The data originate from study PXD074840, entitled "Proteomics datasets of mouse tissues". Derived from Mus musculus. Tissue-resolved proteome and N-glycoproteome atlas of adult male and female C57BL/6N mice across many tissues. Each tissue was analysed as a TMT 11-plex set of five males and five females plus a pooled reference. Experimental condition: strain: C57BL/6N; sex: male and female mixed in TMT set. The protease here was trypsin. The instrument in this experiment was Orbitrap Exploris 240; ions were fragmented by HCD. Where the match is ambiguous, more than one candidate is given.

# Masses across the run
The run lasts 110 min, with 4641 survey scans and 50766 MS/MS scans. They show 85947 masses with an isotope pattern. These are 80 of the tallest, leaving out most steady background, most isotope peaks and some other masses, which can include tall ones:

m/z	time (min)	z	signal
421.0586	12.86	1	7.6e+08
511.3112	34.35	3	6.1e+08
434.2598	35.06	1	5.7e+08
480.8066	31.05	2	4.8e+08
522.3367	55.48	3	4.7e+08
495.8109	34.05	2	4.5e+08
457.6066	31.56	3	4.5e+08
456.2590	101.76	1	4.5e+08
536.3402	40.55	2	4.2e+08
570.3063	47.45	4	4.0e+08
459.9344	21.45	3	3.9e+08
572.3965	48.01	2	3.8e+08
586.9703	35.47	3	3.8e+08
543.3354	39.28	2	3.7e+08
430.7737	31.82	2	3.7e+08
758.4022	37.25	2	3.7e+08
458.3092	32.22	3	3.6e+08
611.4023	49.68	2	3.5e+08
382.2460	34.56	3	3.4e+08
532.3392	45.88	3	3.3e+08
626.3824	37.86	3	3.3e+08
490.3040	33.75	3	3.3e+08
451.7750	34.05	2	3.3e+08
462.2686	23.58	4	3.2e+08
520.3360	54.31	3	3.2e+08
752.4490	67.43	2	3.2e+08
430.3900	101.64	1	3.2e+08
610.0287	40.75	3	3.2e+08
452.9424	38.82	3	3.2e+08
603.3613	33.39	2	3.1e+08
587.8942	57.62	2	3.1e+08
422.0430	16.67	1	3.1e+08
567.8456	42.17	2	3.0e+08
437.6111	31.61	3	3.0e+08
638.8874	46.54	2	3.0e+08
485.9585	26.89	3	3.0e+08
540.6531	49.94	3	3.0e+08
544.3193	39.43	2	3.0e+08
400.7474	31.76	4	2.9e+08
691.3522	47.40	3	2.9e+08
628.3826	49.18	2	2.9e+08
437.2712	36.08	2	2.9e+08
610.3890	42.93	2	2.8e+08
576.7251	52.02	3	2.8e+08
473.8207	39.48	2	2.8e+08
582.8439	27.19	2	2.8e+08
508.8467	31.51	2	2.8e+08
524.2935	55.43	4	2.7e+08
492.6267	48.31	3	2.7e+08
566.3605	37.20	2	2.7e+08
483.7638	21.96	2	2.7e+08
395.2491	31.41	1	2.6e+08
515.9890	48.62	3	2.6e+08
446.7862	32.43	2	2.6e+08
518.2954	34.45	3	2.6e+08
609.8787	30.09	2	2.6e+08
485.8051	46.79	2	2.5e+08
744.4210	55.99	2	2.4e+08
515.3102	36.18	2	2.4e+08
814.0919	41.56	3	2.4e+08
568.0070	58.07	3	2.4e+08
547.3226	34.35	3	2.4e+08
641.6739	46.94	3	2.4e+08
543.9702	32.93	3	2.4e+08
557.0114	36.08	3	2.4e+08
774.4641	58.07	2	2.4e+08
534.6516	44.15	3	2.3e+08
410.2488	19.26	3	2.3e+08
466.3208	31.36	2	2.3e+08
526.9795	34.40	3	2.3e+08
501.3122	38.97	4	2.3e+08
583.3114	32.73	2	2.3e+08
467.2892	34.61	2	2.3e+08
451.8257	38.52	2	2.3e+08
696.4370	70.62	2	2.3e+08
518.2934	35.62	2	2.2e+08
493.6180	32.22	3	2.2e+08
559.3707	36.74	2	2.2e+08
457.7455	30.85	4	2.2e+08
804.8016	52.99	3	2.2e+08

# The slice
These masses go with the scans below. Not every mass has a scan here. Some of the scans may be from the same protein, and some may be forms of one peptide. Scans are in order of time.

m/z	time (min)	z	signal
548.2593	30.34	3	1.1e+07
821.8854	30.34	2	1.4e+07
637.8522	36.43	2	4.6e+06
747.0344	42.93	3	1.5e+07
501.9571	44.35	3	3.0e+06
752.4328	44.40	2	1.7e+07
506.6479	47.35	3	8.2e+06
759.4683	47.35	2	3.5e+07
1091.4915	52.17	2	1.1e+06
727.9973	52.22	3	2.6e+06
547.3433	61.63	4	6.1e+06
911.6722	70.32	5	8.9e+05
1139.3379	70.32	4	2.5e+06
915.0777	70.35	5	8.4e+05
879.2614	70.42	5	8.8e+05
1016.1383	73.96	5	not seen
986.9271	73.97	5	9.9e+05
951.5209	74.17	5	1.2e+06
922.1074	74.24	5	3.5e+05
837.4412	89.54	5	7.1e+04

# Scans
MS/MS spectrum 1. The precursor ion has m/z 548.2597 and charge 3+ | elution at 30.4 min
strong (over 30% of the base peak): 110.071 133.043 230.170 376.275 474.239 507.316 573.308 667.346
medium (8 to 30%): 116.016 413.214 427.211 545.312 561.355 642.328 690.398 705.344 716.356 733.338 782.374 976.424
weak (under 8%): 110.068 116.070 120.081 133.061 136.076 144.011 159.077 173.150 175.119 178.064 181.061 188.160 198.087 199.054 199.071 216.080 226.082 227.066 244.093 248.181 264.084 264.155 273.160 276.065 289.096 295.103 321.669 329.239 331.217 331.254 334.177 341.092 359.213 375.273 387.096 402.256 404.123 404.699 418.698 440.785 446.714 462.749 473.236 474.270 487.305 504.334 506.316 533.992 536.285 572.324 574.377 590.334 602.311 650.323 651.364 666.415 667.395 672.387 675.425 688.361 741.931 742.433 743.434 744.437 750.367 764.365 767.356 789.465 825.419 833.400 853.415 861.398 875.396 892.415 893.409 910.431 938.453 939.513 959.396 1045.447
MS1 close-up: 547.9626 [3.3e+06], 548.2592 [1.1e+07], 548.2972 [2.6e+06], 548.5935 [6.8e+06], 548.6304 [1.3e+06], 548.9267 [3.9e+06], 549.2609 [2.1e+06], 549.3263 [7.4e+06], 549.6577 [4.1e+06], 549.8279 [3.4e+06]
Fragment annotation:
- 376.275: y1 +K(tmt)
- 507.316: y2 +M
- 667.346: y3 +C(cam)
- 334.177: y3++
- 782.374: y4 +D
- 910.431: y5 +Q
- 359.213: b1 +(tmt)-E
- 474.239: b2 +D
- 573.308: b3 +V
- 733.338: b4 +C(cam)
- 861.398: b5 +Q
- 976.424: b6 +D
- 650.323: y3-NH3
- 764.365: y4-H2O
- 892.415: y5-H2O
- 893.409: y5-NH3
- 446.714: y5-H2O++
- 959.396: b6-NH3
- 331.217: a1
- 545.312: a3
- 705.344: a4
- 833.400: a5
- 244.093: int(QD)
- 276.065: int(DC(cam))
- 289.096: int(C(cam)Q)
- 404.123: int(C(cam)QD)
- 133.043: imm(C(cam))
- 230.170: whole tag
Peptide candidates:
- (tmt)-EDVC(cam)QDC(cam)MK(tmt): 99%
From: Prosaposin (Psap, Q61207)

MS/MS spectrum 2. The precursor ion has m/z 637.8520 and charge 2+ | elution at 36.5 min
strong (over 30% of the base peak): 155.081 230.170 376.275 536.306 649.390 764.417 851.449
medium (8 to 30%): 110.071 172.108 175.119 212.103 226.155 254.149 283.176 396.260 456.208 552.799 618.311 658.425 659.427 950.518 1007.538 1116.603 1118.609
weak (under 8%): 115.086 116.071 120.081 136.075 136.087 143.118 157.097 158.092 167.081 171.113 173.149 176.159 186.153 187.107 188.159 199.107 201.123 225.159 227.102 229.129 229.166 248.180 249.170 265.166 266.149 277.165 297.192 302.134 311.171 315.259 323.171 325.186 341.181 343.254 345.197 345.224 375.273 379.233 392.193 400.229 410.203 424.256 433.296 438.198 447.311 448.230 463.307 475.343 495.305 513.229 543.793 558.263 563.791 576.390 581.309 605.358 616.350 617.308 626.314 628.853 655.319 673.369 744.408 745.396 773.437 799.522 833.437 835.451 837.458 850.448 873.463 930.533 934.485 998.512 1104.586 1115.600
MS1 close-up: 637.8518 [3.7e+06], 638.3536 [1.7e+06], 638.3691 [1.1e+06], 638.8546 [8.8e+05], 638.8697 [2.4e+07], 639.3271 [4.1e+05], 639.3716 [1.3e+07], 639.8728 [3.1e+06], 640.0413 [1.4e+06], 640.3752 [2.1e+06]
Fragment annotation:
- 376.275: y1 +K(tmt)
- 536.306: y2 +C(cam)
- 649.390: y3 +I
- 764.417: y4 +D
- 851.449: y5 +S
- 950.518: y6 +V
- 1007.538: y7 +G
- 1104.586: y8 +P
- 552.799: y8++
- 581.309: y9++ +G
- 171.113: b2 +LG
- 325.186: b4 +PG
- 424.256: b5 +V
- 626.314: b7 +SD
- 833.437: y5-H2O
- 543.793: y8-H2O++
- 143.118: a2
- 297.192: a4
- 396.260: a5
- 628.853: prec-H2O++
- 155.081: int(GP)
- 157.097: int(GV)
- 187.107: int(VS)
- 212.103: int(GPG)
- 254.149: int(PGV)
- 302.134: int(VSD)
- 311.171: int(GPGV)
- 341.181: int(PGVS)
- 456.208: int(PGVSD)
- 230.170: whole tag
Peptide candidates:
- LGPGVSDIC(cam)K(tmt): 99%
From: Prosaposin (Psap, Q61207)

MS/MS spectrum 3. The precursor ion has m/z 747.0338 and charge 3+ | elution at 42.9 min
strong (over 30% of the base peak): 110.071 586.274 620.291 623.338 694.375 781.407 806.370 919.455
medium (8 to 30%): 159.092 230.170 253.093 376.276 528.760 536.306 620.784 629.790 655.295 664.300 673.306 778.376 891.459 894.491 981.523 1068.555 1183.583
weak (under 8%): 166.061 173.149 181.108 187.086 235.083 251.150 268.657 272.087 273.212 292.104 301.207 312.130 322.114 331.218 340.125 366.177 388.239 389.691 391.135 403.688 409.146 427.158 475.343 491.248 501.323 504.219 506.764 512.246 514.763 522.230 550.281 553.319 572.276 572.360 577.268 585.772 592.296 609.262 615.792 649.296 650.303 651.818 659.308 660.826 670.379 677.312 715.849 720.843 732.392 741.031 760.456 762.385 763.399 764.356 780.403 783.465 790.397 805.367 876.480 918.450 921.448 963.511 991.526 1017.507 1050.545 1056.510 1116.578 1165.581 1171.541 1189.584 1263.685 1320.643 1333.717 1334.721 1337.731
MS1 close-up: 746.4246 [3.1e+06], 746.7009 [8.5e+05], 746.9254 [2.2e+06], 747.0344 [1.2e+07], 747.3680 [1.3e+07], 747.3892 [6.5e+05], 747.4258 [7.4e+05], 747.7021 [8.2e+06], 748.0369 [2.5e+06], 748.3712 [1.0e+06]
Fragment annotation:
- 376.276: y1 +K(tmt)
- 536.306: y2 +C(cam)
- 268.657: y2++
- 623.338: y3 +S
- 694.375: y4 +A
- 781.407: y5 +S
- 894.491: y6 +L
- 981.523: y7 +S
- 1068.555: y8 +S
- 1183.583: y9 +D
- 592.296: y9++
- 1320.643: y10 +H
- 660.826: y10++
- 331.218: b1 +(tmt)-T
- 491.248: b2 +C(cam)
- 620.291: b3 +E
- 806.370: b4 +W
- 919.455: b5 +I
- 1056.510: b6 +H
- 528.760: b6++
- 1171.541: b7 +D
- 586.274: b7++
- 629.790: b8++ +S
- 673.306: b9++ +S
- 763.399: y5-H2O
- 876.480: y6-H2O
- 963.511: y7-H2O
- 1050.545: y8-H2O
- 1165.581: y9-H2O
- 651.818: y10-H2O++
- 577.268: b7-H2O++
- 620.784: b8-H2O++
- 664.300: b9-H2O++
- 720.843: b10-H2O++
- 764.356: b11-H2O++
- 778.376: a4
- 891.459: a5
- 741.031: prec-H2O+++
- 251.150: int(IH)
- 253.093: int(HD)
- 322.114: int(HDS-H2O)
- 340.125: int(HDS)
- 366.177: int(IHD)
- 427.158: int(HDSS)
- 110.071: imm(H)
- 159.092: imm(W)
- 230.170: whole tag
Peptide candidates:
- (tmt)-TC(cam)EWIHDSSLSASC(cam)K(tmt): 99%
From: Prosaposin (Psap, Q61207)

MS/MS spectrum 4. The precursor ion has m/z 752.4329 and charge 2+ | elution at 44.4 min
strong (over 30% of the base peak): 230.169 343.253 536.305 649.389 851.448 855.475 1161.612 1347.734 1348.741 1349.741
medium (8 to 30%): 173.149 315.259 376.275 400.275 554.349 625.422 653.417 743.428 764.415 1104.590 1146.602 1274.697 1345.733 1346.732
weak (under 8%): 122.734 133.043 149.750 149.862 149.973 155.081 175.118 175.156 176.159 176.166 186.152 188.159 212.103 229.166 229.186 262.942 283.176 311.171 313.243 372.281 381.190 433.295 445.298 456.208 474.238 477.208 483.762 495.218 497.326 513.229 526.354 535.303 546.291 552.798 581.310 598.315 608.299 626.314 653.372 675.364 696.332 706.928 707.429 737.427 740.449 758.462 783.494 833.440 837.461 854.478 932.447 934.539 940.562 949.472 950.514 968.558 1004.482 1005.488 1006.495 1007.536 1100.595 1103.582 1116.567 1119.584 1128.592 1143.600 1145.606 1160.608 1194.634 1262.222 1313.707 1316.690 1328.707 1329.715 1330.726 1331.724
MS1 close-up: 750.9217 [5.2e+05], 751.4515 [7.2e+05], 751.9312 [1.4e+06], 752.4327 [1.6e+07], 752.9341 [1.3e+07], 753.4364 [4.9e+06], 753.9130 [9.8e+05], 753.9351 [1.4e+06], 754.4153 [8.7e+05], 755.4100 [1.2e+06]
Compared with scan 2, the neutral mass is about 229.16 Da heavier. Shared peaks include scan 2's y3, y4, y5, y6, y7, y8, y8++ and y9++. Shifted by that mass: scan 2's b2 to 400.275, b4 to 554.349, b5 to 653.417, b7 to 855.475.
Fragment annotation:
- 376.275: y1 +K(tmt)
- 536.305: y2 +C(cam)
- 649.389: y3 +I
- 764.415: y4 +D
- 851.448: y5 +S
- 950.514: y6 +V
- 1007.536: y7 +G
- 1104.590: y8 +P
- 552.798: y8++
- 1161.612: y9 +G
- 581.310: y9++
- 343.253: b1 +(tmt)-L
- 400.275: b2 +G
- 497.326: b3 +P
- 554.349: b4 +G
- 653.417: b5 +V
- 740.449: b6 +S
- 855.475: b7 +D
- 968.558: b8 +I
- 1128.592: b9 +C(cam)
- 833.440: y5-H2O
- 1143.600: y9-H2O
- 837.461: b7-H2O
- 315.259: a1
- 372.281: a2
- 526.354: a4
- 625.422: a5
- 940.562: a8
- 1100.595: a9
- 743.428: prec-H2O++
- 155.081: int(GP)
- 212.103: int(GPG)
- 311.171: int(GPGV)
- 456.208: int(PGVSD)
- 133.043: imm(C(cam))
- 230.169: whole tag
Peptide candidates:
- (tmt)-LGPGVSDIC(cam)K(tmt): 99%
From: Prosaposin (Psap, Q61207)

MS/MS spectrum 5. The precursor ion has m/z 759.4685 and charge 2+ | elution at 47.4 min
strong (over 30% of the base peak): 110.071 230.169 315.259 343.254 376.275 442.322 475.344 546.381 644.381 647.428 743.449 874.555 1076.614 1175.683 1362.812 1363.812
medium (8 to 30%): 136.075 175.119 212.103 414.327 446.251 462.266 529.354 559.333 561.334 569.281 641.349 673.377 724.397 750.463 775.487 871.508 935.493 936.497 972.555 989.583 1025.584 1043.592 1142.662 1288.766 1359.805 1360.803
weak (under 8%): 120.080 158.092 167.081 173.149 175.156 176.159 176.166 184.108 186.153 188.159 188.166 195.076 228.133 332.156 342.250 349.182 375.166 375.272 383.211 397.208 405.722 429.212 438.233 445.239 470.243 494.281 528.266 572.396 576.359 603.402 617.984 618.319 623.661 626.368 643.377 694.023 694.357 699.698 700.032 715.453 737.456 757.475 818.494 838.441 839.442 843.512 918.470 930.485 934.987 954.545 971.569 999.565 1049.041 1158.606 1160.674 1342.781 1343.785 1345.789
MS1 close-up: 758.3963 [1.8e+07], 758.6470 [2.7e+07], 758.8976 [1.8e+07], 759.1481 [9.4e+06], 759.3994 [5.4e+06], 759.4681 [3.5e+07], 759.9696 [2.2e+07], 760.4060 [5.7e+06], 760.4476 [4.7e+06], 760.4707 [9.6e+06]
Fragment annotation:
- 376.275: y1 +K(tmt)
- 475.344: y2 +V
- 546.381: y3 +A
- 647.428: y4 +T
- 775.487: y5 +Q
- 874.555: y6 +V
- 989.583: y7 +D
- 1076.614: y8 +S
- 1175.683: y9 +V
- 343.254: b1 +(tmt)-L
- 442.322: b2 +V
- 529.354: b3 +S
- 644.381: b4 +D
- 743.449: b5 +V
- 871.508: b6 +Q
- 972.555: b7 +T
- 1043.592: b8 +A
- 1142.662: b9 +V
- 757.475: y5-H2O
- 971.569: y7-H2O
- 626.368: b4-H2O
- 954.545: b7-H2O
- 1025.584: b8-H2O
- 315.259: a1
- 414.327: a2
- 715.453: a5
- 843.512: a6
- 750.463: prec-H2O++
- 228.133: int(VQ)
- 230.169: whole tag
Peptide candidates:
- (tmt)-LVSDVQTAVK(tmt): 99%
From: Prosaposin (Psap, Q61207)
Probably co-isolated: (tmt)-TDLNHENLK(tmt)GGDDLDPNYVLSSR/4 at m/z 758.40, with y1 175.119, y3 349.182, y4 462.266, y5 561.334, y6 724.397, y7 838.441, y8 935.493

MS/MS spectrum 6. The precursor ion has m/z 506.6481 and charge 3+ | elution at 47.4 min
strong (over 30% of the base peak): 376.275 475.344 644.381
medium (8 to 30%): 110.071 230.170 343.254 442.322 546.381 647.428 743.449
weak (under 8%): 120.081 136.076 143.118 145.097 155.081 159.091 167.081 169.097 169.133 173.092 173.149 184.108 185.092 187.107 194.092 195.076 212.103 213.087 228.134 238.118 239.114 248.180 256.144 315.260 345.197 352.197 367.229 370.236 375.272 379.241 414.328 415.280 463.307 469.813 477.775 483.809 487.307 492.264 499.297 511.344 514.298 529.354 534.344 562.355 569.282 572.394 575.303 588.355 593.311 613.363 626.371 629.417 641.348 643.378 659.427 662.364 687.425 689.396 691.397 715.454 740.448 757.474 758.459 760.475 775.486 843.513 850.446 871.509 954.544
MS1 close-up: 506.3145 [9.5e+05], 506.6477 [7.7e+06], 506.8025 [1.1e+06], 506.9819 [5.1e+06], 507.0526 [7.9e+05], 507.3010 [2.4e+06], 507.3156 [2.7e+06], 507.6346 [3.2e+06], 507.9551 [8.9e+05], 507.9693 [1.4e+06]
Same neutral mass as scan 5, at another charge and at about the same time. The peaks in common include scan 5's b4, b5, b6, y1, y2, y3, y4 and y5.
Fragment annotation:
- 376.275: y1 +K(tmt)
- 475.344: y2 +V
- 546.381: y3 +A
- 647.428: y4 +T
- 775.486: y5 +Q
- 343.254: b1 +(tmt)-L
- 442.322: b2 +V
- 529.354: b3 +S
- 644.381: b4 +D
- 743.449: b5 +V
- 871.509: b6 +Q
- 629.417: y4-H2O
- 757.474: y5-H2O
- 758.459: y5-NH3
- 379.241: y5-H2O++
- 511.344: b3-H2O
- 626.371: b4-H2O
- 954.544: b7-H2O
- 315.260: a1
- 414.328: a2
- 715.454: a5
- 843.513: a6
- 145.097: int(TA-CO)
- 155.081: int(TA-H2O)
- 169.097: int(VS-H2O)
- 173.092: int(TA)
- 187.107: int(VS)
- 228.134: int(VQ)
- 230.170: whole tag
Peptide candidates:
- (tmt)-LVSDVQTAVK(tmt): 99%
From: Prosaposin (Psap, Q61207)

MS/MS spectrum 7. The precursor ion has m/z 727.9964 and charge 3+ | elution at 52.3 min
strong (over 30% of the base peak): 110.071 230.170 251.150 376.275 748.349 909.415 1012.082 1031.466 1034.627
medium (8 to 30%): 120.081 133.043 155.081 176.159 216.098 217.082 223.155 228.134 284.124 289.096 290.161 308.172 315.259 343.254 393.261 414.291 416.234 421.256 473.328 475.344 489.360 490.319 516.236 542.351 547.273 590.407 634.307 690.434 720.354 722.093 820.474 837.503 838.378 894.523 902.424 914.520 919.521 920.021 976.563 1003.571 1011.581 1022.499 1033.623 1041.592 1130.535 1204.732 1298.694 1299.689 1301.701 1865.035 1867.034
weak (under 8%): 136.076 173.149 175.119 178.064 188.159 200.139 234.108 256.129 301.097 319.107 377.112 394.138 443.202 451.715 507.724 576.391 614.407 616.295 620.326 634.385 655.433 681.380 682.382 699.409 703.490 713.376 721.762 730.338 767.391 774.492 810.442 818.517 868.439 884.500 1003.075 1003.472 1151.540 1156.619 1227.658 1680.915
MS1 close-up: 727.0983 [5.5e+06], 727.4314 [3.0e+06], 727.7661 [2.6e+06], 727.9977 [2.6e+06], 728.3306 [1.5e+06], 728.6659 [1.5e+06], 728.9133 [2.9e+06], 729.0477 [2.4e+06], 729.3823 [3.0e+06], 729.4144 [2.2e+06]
Fragment annotation:
- 234.108: y2 +QS
- 394.138: y3 +C(cam)
- 416.234: b2 +(tmt)-GE
- 547.273: b3 +M
- 634.307: b4 +S
- 748.349: b5 +N
- 902.424: b7 +PG
- 1031.466: b8 +E
- 1130.535: b9 +V
- 216.098: y2-H2O
- 217.082: y2-NH3
- 377.112: y3-NH3
- 616.295: b4-H2O
- 730.338: b5-H2O
- 720.354: a5
- 1003.472: a8
- 133.043: imm(C(cam))
- 230.170: whole tag
Peptide candidates:
- (tmt)-GEMSNPGEVC(cam)SALNLC(cam)QS: 99%
From: Prosaposin (Psap, Q61207)

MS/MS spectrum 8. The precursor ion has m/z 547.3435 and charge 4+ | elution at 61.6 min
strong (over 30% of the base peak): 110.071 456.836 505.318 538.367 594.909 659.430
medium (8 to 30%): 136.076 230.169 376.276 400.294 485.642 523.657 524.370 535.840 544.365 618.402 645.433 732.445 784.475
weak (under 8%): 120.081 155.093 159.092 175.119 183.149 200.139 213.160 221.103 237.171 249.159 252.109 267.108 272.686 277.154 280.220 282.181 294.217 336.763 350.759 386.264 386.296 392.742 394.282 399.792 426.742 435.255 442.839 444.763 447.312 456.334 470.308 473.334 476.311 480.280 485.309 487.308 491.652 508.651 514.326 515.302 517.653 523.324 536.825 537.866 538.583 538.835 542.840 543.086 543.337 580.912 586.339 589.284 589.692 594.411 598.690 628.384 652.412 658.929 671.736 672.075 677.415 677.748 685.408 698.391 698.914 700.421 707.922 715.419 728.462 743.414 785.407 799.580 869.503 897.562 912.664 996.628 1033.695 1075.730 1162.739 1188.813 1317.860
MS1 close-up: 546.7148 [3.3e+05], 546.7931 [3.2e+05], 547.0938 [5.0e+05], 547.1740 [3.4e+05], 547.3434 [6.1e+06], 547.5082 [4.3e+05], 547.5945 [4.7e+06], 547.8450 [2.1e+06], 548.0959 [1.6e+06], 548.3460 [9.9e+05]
Fragment annotation:
- 376.276: y1 +K(tmt)
- 505.318: y2 +E
- 618.402: y3 +L
- 732.445: y4 +N
- 869.503: y5 +H
- 435.255: y5++
- 294.217: b1++ +(tmt)-K(tmt)
- 350.759: b2++ +L
- 799.580: b3 +V
- 400.294: b3++
- 912.664: b4 +L
- 456.836: b4++
- 1075.730: b5 +Y
- 538.367: b5++
- 1188.813: b6 +L
- 594.909: b6++
- 1317.860: b7 +E
- 659.430: b7++
- 485.642: b8+++ +H
- 523.657: b9+++ +N
- 487.308: y2-H2O
- 715.419: y4-NH3
- 426.742: y5-NH3++
- 542.840: prec-H2O++++
- 543.086: prec-NH3++++
- 213.160: int(LV)
- 249.159: int(LY-CO)
- 252.109: int(HN)
- 267.108: int(EH)
- 277.154: int(LY)
- 110.071: imm(H)
- 136.076: imm(Y)
- 230.169: whole tag
- 543.337: prec-NH3++++ 13C
Peptide candidates:
- (tmt)-K(tmt)LVLYLEHNLEK(tmt): 99%
From: Prosaposin (Psap, Q61207)
Probably co-isolated: (tmt)-IENVVLVVPAK(tmt)/3 at m/z 547.02, with y2 447.312, y3 544.365, b3 586.339, b4 685.408, b5 784.475, b6 897.562, b7 996.628

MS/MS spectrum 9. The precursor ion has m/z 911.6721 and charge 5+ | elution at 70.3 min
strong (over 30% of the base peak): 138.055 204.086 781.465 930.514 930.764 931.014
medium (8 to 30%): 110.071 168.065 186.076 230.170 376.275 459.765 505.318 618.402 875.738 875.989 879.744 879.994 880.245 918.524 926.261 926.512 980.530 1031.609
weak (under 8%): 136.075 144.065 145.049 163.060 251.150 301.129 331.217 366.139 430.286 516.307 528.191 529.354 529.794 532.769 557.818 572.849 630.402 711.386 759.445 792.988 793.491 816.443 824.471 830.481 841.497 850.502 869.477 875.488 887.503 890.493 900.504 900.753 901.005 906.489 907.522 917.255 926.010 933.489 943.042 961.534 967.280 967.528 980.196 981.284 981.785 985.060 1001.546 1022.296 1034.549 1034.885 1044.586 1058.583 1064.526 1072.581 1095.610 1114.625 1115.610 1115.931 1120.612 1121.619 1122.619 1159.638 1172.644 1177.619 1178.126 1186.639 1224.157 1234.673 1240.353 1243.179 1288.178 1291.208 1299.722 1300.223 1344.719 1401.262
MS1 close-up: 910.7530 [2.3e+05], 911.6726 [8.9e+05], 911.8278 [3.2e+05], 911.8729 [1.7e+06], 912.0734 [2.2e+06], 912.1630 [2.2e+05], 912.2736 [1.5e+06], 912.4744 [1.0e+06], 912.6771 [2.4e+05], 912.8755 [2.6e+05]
Fragment annotation:
- 376.275: y1 +K(tmt)
- 505.318: y2 +E
- 618.402: y3 +L
- 781.465: y4 +Y
- 918.524: y5 +H
- 459.765: y5++
- 1031.609: y6 +L
- 516.307: y6++
- 572.849: y7++ +I
- 816.443: y11++
- 331.217: b1 +(tmt)-T
- 430.286: b2 +V
- 529.354: b3 +V
- 630.402: b4 +T
- 759.445: b5 +E
- 830.481: b6 +A
- 887.503: b7 +G
- 1001.546: b8 +N
- 1114.625: b9 +L
- 792.988: b11++ +LK(tmt)
- 850.502: b12++ +D
- 907.522: b13++ +N
- 943.042: b14++ +A
- 1186.639: b18++
- 1243.179: b19++ +I
- 1299.722: b20++ +L
- 841.497: b12-H2O++
- 985.060: b15-NH3++
- 1178.126: b18-NH3++
- 1234.673: b19-NH3++
- 1291.208: b20-NH3++
- 138.055: ox HexNAc fragment
- 144.065: ox HexNAc fragment
- 168.065: ox HexNAc-2H2O
- 186.076: ox HexNAc-H2O
- 204.086: ox HexNAc
- 366.139: ox HexHexNAc
- 528.191: ox Hex2HexNAc
- 879.744: Y0++++
- 930.514: Y1++++
- 981.284: Y2++++
- 1240.353: Y1+++
- 251.150: int(LH)
- 301.129: int(HY)
- 110.071: imm(H)
- 136.075: imm(Y)
- 230.170: whole tag
- 793.491: b11++ 13C
- 879.994: Y0++++ 13C
- 880.245: Y0++++ 13C2
- 930.764: Y1++++ 13C
- 931.014: Y1++++ 13C2
- 1300.223: b20++ 13C
Peptide candidates:
- (tmt)-TVVTEAGNLLK(tmt)DNATQEEILHYLEK(tmt) plus an N-glycan near 1038 Da; its composition is open: 90%
From: Prosaposin (Psap, Q61207)

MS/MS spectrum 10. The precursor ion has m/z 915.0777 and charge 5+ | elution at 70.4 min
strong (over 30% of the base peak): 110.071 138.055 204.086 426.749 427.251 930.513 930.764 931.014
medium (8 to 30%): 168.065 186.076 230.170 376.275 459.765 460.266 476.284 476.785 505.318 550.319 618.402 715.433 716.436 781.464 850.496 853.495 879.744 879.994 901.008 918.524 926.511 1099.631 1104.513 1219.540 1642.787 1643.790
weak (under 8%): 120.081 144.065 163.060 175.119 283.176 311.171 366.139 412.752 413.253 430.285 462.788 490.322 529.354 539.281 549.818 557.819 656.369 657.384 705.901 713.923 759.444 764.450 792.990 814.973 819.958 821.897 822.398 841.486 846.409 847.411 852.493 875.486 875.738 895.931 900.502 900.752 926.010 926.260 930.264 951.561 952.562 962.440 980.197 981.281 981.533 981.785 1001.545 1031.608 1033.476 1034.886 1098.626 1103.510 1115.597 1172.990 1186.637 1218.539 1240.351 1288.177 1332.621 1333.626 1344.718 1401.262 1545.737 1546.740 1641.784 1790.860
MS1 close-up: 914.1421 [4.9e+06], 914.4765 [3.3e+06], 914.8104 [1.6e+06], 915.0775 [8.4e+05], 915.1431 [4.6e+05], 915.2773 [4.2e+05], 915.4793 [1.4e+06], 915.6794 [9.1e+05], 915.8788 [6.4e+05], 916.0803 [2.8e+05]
Fragment annotation:
- 376.275: y1 +K(tmt)
- 505.318: y2 +E
- 618.402: y3 +L
- 781.464: y4 +Y
- 918.524: y5 +H
- 459.765: y5++
- 1031.608: y6 +L
- 430.285: b2 +(tmt)-TV
- 529.354: b3 +V
- 759.444: b5 +TE
- 1001.545: b8 +AGN
- 792.990: b11++ +LLK(tmt)
- 850.496: b12++ +D
- 1186.637: b18++
- 138.055: ox HexNAc fragment
- 144.065: ox HexNAc fragment
- 168.065: ox HexNAc-2H2O
- 186.076: ox HexNAc-H2O
- 204.086: ox HexNAc
- 366.139: ox HexHexNAc
- 879.744: Y0++++
- 930.513: Y1++++
- 981.281: Y2++++
- 1240.351: Y1+++
- 110.071: imm(H)
- 230.170: whole tag
- 460.266: y5++ 13C
- 879.994: Y0++++ 13C
- 930.764: Y1++++ 13C
- 931.014: Y1++++ 13C2
- 981.533: Y2++++ 13C
- 981.785: Y2++++ 13C2
Peptide candidates:
- (tmt)-TVVTEAGNLLK(tmt)DN(HexNAc2Hex4)ATQEEILHYLEK(tmt) selected as M+1: 90%
From: Prosaposin (Psap, Q61207)

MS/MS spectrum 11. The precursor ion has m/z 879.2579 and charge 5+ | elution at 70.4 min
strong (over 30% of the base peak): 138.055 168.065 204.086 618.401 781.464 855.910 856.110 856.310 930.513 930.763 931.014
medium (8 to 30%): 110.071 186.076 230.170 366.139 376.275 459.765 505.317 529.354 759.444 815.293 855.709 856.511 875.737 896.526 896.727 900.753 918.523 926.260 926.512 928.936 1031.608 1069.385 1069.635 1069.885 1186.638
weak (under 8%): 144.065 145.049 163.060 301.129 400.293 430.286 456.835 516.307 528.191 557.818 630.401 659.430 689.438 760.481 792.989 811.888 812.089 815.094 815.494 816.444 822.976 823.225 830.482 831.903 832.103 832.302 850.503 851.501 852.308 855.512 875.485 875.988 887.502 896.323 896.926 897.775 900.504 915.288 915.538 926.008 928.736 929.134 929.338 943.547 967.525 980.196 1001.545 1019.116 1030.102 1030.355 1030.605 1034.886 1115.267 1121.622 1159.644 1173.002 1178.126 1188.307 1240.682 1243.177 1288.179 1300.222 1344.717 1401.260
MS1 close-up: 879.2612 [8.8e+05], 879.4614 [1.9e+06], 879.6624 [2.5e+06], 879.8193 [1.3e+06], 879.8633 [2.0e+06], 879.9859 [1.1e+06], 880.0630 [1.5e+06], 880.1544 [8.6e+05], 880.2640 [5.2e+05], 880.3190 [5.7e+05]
Fragment annotation: no ion series assigned
Peptide candidates: unassigned

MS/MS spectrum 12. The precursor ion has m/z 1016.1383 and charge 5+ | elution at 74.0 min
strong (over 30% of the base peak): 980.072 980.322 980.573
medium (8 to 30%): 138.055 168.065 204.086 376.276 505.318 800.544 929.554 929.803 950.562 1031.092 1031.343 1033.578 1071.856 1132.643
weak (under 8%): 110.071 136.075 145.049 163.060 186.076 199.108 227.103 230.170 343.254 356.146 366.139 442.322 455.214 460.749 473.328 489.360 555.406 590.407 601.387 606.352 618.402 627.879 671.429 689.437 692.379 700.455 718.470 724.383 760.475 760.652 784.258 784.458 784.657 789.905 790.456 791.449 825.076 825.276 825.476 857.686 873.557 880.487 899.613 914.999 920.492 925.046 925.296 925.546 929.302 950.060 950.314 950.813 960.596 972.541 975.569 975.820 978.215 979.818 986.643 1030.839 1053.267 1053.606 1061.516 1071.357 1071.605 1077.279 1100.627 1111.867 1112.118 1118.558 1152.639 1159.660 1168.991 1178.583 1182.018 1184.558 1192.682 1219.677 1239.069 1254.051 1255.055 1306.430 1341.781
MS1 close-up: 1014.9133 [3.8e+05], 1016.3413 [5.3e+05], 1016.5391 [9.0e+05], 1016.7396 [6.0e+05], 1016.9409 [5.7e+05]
Fragment annotation:
- 376.276: y1 +K(tmt)
- 505.318: y2 +E
- 618.402: y3 +L
- 689.437: y4 +A
- 760.475: y5 +A
- 873.557: y6 +L
- 986.643: y7 +I
- 343.254: b1 +(tmt)-L
- 442.322: b2 +V
- 555.406: b3 +L
- 718.470: b4 +Y
- 960.596: b6 +LE
- 606.352: b8++ +HN
- 671.429: y4-H2O
- 700.455: b4-H2O
- 138.055: ox HexNAc fragment
- 168.065: ox HexNAc-2H2O
- 186.076: ox HexNAc-H2O
- 204.086: ox HexNAc
- 366.139: ox HexHexNAc
- 784.258: Y1^5
- 929.302: Y0++++
- 980.072: Y1++++
- 1030.839: Y2++++
- 1071.357: Y3++++
- 1111.867: Y4++++
- 1306.430: Y1+++
- 110.071: imm(H)
- 136.075: imm(Y)
- 230.170: whole tag
- 784.458: Y1^5 13C
- 784.657: Y1^5 13C2
- 929.554: Y0++++ 13C
- 929.803: Y0++++ 13C2
- 980.322: Y1++++ 13C
- 980.573: Y1++++ 13C2
- 1031.092: Y2++++ 13C
- 1031.343: Y2++++ 13C2
- 1071.605: Y3++++ 13C
- 1071.856: Y3++++ 13C2
- 1112.118: Y4++++ 13C
Peptide candidates:
- (tmt)-LVLYLEHNLEK(tmt)N(HexNAc2Hex5Fuc1)STK(tmt)EEILAALEK(tmt): 90%
From: Prosaposin (Psap, Q61207)

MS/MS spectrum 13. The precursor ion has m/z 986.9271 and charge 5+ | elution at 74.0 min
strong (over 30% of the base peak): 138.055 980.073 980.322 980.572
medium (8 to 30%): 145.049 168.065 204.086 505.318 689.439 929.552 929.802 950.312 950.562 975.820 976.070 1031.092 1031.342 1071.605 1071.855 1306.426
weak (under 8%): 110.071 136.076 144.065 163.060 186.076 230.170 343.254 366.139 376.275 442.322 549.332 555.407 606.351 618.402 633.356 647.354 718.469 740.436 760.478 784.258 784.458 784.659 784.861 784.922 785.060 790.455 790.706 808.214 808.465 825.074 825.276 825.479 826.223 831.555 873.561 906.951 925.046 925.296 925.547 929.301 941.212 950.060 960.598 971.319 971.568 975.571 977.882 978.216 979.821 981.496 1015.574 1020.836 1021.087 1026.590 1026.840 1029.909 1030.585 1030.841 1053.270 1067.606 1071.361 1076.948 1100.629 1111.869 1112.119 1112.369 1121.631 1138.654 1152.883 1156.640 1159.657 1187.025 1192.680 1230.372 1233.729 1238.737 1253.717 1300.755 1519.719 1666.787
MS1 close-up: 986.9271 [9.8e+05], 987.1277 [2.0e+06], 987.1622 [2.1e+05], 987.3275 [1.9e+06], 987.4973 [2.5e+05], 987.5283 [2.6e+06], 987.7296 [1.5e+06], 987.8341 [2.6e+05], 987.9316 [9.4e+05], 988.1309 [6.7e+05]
Fragment annotation:
- 376.275: y1 +K(tmt)
- 505.318: y2 +E
- 618.402: y3 +L
- 689.439: y4 +A
- 760.478: y5 +A
- 873.561: y6 +L
- 343.254: b1 +(tmt)-L
- 442.322: b2 +V
- 555.407: b3 +L
- 718.469: b4 +Y
- 831.555: b5 +L
- 960.598: b6 +E
- 549.332: b7++ +H
- 606.351: b8++ +N
- 1300.755: y17-NH3++
- 138.055: ox HexNAc fragment
- 144.065: ox HexNAc fragment
- 168.065: ox HexNAc-2H2O
- 186.076: ox HexNAc-H2O
- 204.086: ox HexNAc
- 366.139: ox HexHexNAc
- 784.258: Y1^5
- 929.301: Y0++++
- 980.073: Y1++++
- 1030.841: Y2++++
- 1071.361: Y3++++
- 1111.869: Y4++++
- 1238.737: Y0+++
- 1306.426: Y1+++
- 110.071: imm(H)
- 136.076: imm(Y)
- 230.170: whole tag
- 784.458: Y1^5 13C
- 784.659: Y1^5 13C2
- 784.861: Y1^5 13C3
- 929.552: Y0++++ 13C
- 929.802: Y0++++ 13C2
- 980.322: Y1++++ 13C
- 980.572: Y1++++ 13C2
- 1031.092: Y2++++ 13C
- 1031.342: Y2++++ 13C2
- 1071.605: Y3++++ 13C
- 1071.855: Y3++++ 13C2
- 1112.119: Y4++++ 13C
- 1112.369: Y4++++ 13C2
Peptide candidates:
- (tmt)-LVLYLEHNLEK(tmt)NSTK(tmt)EEILAALEK(tmt) plus an N-glycan near 1216 Da; its composition is open: 90%
From: Prosaposin (Psap, Q61207)

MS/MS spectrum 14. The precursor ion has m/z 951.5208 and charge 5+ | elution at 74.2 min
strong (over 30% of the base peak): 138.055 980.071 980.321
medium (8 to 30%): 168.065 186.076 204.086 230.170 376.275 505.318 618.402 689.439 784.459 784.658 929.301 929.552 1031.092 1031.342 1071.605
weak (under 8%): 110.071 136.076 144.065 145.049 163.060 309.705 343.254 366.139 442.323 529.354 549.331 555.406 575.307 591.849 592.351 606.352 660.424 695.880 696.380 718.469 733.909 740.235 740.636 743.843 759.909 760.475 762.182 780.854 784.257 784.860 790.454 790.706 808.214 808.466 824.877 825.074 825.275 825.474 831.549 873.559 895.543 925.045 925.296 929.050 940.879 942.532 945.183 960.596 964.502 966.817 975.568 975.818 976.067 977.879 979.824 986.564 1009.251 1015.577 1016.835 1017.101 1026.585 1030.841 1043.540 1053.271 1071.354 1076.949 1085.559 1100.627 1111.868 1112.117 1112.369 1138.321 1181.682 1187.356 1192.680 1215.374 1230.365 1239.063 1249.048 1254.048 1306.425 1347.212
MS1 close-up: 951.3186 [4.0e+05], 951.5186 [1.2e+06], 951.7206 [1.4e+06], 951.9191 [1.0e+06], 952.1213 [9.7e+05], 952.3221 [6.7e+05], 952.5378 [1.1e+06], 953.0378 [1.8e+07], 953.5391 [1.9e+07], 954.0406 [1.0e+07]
Fragment annotation:
- 376.275: y1 +K(tmt)
- 505.318: y2 +E
- 618.402: y3 +L
- 309.705: y3++
- 689.439: y4 +A
- 760.475: y5 +A
- 873.559: y6 +L
- 895.543: y12++
- 343.254: b1 +(tmt)-L
- 442.323: b2 +V
- 555.406: b3 +L
- 718.469: b4 +Y
- 831.549: b5 +L
- 960.596: b6 +E
- 549.331: b7++ +H
- 606.352: b8++ +N
- 1009.251: b20+++
- 138.055: ox HexNAc fragment
- 144.065: ox HexNAc fragment
- 168.065: ox HexNAc-2H2O
- 186.076: ox HexNAc-H2O
- 204.086: ox HexNAc
- 366.139: ox HexHexNAc
- 784.257: Y1^5
- 824.877: Y2^5
- 929.301: Y0++++
- 980.071: Y1++++
- 1030.841: Y2++++
- 1071.354: Y3++++
- 1111.868: Y4++++
- 1306.425: Y1+++
- 110.071: imm(H)
- 136.076: imm(Y)
- 230.170: whole tag
- 784.459: Y1^5 13C
- 784.658: Y1^5 13C2
- 784.860: Y1^5 13C3
- 825.074: Y2^5 13C
- 825.275: Y2^5 13C2
- 825.474: Y2^5 13C3
- 929.552: Y0++++ 13C
- 980.321: Y1++++ 13C
- 1031.092: Y2++++ 13C
- 1031.342: Y2++++ 13C2
- 1071.605: Y3++++ 13C
- 1112.117: Y4++++ 13C
- 1112.369: Y4++++ 13C2
Peptide candidates:
- (tmt)-LVLYLEHNLEK(tmt)N(HexNAc2Hex3Fuc1)STK(tmt)EEILAALEK(tmt) selected as M+1: 90%
From: Prosaposin (Psap, Q61207)

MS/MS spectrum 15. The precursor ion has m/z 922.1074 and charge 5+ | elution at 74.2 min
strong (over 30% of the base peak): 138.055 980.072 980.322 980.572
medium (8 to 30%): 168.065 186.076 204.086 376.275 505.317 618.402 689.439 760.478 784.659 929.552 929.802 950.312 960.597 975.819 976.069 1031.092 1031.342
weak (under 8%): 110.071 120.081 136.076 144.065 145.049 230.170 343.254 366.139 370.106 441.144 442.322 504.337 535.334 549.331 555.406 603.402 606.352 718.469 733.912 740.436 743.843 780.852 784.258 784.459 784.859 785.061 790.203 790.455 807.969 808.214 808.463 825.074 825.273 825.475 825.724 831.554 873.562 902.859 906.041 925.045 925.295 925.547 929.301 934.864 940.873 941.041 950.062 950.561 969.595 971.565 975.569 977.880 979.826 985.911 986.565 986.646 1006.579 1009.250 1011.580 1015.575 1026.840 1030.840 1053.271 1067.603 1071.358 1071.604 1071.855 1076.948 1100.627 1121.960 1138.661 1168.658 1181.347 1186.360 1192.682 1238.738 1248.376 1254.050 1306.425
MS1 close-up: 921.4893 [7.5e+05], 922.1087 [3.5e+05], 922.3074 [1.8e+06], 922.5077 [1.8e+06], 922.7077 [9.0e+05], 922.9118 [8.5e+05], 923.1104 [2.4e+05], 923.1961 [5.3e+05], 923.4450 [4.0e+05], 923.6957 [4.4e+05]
Fragment annotation:
- 376.275: y1 +K(tmt)
- 505.317: y2 +E
- 618.402: y3 +L
- 689.439: y4 +A
- 760.478: y5 +A
- 873.562: y6 +L
- 986.646: y7 +I
- 343.254: b1 +(tmt)-L
- 442.322: b2 +V
- 555.406: b3 +L
- 718.469: b4 +Y
- 831.554: b5 +L
- 960.597: b6 +E
- 549.331: b7++ +H
- 606.352: b8++ +N
- 906.041: b11++ +LEK(tmt)
- 1006.579: b13++ +NS
- 1009.250: b20+++
- 138.055: ox HexNAc fragment
- 144.065: ox HexNAc fragment
- 168.065: ox HexNAc-2H2O
- 186.076: ox HexNAc-H2O
- 204.086: ox HexNAc
- 366.139: ox HexHexNAc
- 784.258: Y1^5
- 929.301: Y0++++
- 980.072: Y1++++
- 1030.840: Y2++++
- 1071.358: Y3++++
- 1238.738: Y0+++
- 1306.425: Y1+++
- 110.071: imm(H)
- 136.076: imm(Y)
- 230.170: whole tag
- 784.459: Y1^5 13C
- 784.659: Y1^5 13C2
- 784.859: Y1^5 13C3
- 929.552: Y0++++ 13C
- 929.802: Y0++++ 13C2
- 980.322: Y1++++ 13C
- 980.572: Y1++++ 13C2
- 1031.092: Y2++++ 13C
- 1031.342: Y2++++ 13C2
- 1071.604: Y3++++ 13C
- 1071.855: Y3++++ 13C2
Peptide candidates:
- (tmt)-LVLYLEHNLEK(tmt)NSTK(tmt)EEILAALEK(tmt) with an N-glycan of about 892 Da, composition not settled: 90%
From: Prosaposin (Psap, Q61207)

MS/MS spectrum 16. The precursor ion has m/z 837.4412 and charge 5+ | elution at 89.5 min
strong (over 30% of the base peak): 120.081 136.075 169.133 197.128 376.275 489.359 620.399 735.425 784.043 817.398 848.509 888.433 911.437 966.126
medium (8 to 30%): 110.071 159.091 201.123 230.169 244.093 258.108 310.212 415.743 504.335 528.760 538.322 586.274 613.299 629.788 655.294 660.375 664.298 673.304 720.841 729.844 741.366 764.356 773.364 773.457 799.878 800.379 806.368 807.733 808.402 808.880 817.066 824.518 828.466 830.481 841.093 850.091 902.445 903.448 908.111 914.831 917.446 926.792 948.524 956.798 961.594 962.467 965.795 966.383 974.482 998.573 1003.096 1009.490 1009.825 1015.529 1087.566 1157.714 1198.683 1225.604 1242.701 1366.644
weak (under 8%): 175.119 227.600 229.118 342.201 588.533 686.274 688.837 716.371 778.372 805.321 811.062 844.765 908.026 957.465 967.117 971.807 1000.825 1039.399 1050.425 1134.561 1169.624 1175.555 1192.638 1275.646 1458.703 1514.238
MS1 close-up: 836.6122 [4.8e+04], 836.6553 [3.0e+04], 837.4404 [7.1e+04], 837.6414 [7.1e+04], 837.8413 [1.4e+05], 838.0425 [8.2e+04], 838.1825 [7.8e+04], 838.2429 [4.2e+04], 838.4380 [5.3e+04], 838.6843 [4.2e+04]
Against scan 3, this peptide measures about 1944.09 Da heavier. The peaks in common include scan 3's b4, b6++, b7++, b8++, b9++ and y1.
Fragment annotation:
- 376.275: y1 +K(tmt)
- 489.359: y2 +I
- 620.399: y3 +M
- 735.425: y4 +D
- 848.509: y5 +L
- 961.594: y6 +I
- 1157.714: y8 +PV
- 806.368: b4
- 528.760: b6++ +IH
- 586.274: b7++ +D
- 629.788: b8++ +S
- 673.304: b9++ +S
- 729.844: b10++ +L
- 773.364: b11++ +S
- 808.880: b12++ +A
- 1175.555: b16++
- 784.043: b16+++
- 817.066: b17+++ +V
- 850.091: b18+++ +V
- 888.433: b19+++ +D
- 917.446: b20+++ +S
- 1009.490: b22+++ +YL
- 664.298: b9-H2O++
- 720.841: b10-H2O++
- 764.356: b11-H2O++
- 799.878: b12-H2O++
- 1366.644: b20-H2O++
- 778.372: a4
- 169.133: int(PV-CO)
- 197.128: int(PV)
- 201.123: int(SL)
- 229.118: int(EV)
- 310.212: int(LPV)
- 342.201: int(ILD)
- 538.322: int(PVILD)
- 110.071: imm(H)
- 136.075: imm(Y)
- 159.091: imm(W)
- 230.169: whole tag
- 800.379: b12-H2O++ 13C
- 817.398: b17+++ 13C
- 1009.825: b22+++ 13C
Peptide candidates:
- (tmt)-TC(cam)EWIHDSSLSASC(cam)K(tmt)EVVDSYLPVILDMIK(tmt): 99%
From: Prosaposin (Psap, Q61207)

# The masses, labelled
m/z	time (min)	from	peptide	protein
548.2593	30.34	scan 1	(tmt)-EDVC(cam)QDC(cam)MK(tmt)	Psap
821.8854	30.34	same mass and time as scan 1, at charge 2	(tmt)-EDVC(cam)QDC(cam)MK(tmt)	Psap
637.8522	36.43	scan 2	LGPGVSDIC(cam)K(tmt)	Psap
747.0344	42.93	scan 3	(tmt)-TC(cam)EWIHDSSLSASC(cam)K(tmt)	Psap
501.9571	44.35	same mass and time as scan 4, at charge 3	(tmt)-LGPGVSDIC(cam)K(tmt)	Psap
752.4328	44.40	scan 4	(tmt)-LGPGVSDIC(cam)K(tmt)	Psap
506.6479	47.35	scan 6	(tmt)-LVSDVQTAVK(tmt)	Psap
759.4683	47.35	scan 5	(tmt)-LVSDVQTAVK(tmt)	Psap
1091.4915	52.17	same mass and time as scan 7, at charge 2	(tmt)-GEMSNPGEVC(cam)SALNLC(cam)QS	Psap
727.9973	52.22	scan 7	(tmt)-GEMSNPGEVC(cam)SALNLC(cam)QS	Psap
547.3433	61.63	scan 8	(tmt)-K(tmt)LVLYLEHNLEK(tmt)	Psap
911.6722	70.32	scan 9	(tmt)-TVVTEAGNLLK(tmt)DNATQEEILHYLEK(tmt) carrying about 1038 Da of N-glycan of unsettled composition	Psap
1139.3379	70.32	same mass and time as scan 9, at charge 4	(tmt)-TVVTEAGNLLK(tmt)DNATQEEILHYLEK(tmt), glycosylated (about 1038 Da of glycan, composition uncertain)	Psap
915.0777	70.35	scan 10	(tmt)-TVVTEAGNLLK(tmt)DN(HexNAc2Hex4)ATQEEILHYLEK(tmt) selected as M+1	Psap
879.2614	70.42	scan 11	unassigned	-
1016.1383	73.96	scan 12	(tmt)-LVLYLEHNLEK(tmt)N(HexNAc2Hex5Fuc1)STK(tmt)EEILAALEK(tmt)	Psap
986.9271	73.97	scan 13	(tmt)-LVLYLEHNLEK(tmt)NSTK(tmt)EEILAALEK(tmt) with an N-glycan of about 1216 Da, composition not settled	Psap
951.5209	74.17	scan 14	(tmt)-LVLYLEHNLEK(tmt)N(HexNAc2Hex3Fuc1)STK(tmt)EEILAALEK(tmt) selected as M+1	Psap
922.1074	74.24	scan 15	(tmt)-LVLYLEHNLEK(tmt)NSTK(tmt)EEILAALEK(tmt) carrying about 892 Da of N-glycan of unsettled composition	Psap
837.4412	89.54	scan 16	(tmt)-TC(cam)EWIHDSSLSASC(cam)K(tmt)EVVDSYLPVILDMIK(tmt)	Psap

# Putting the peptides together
- Scans 1, 2, 3, 4, 5, 6, 7, 8, 9, 10, 12, 13, 14, 15 and 16: 9 peptides of Prosaposin (Psap, Q61207). These scans cover residues 68-140, 194-212, 232-241 and 447-471 of its 557 residues.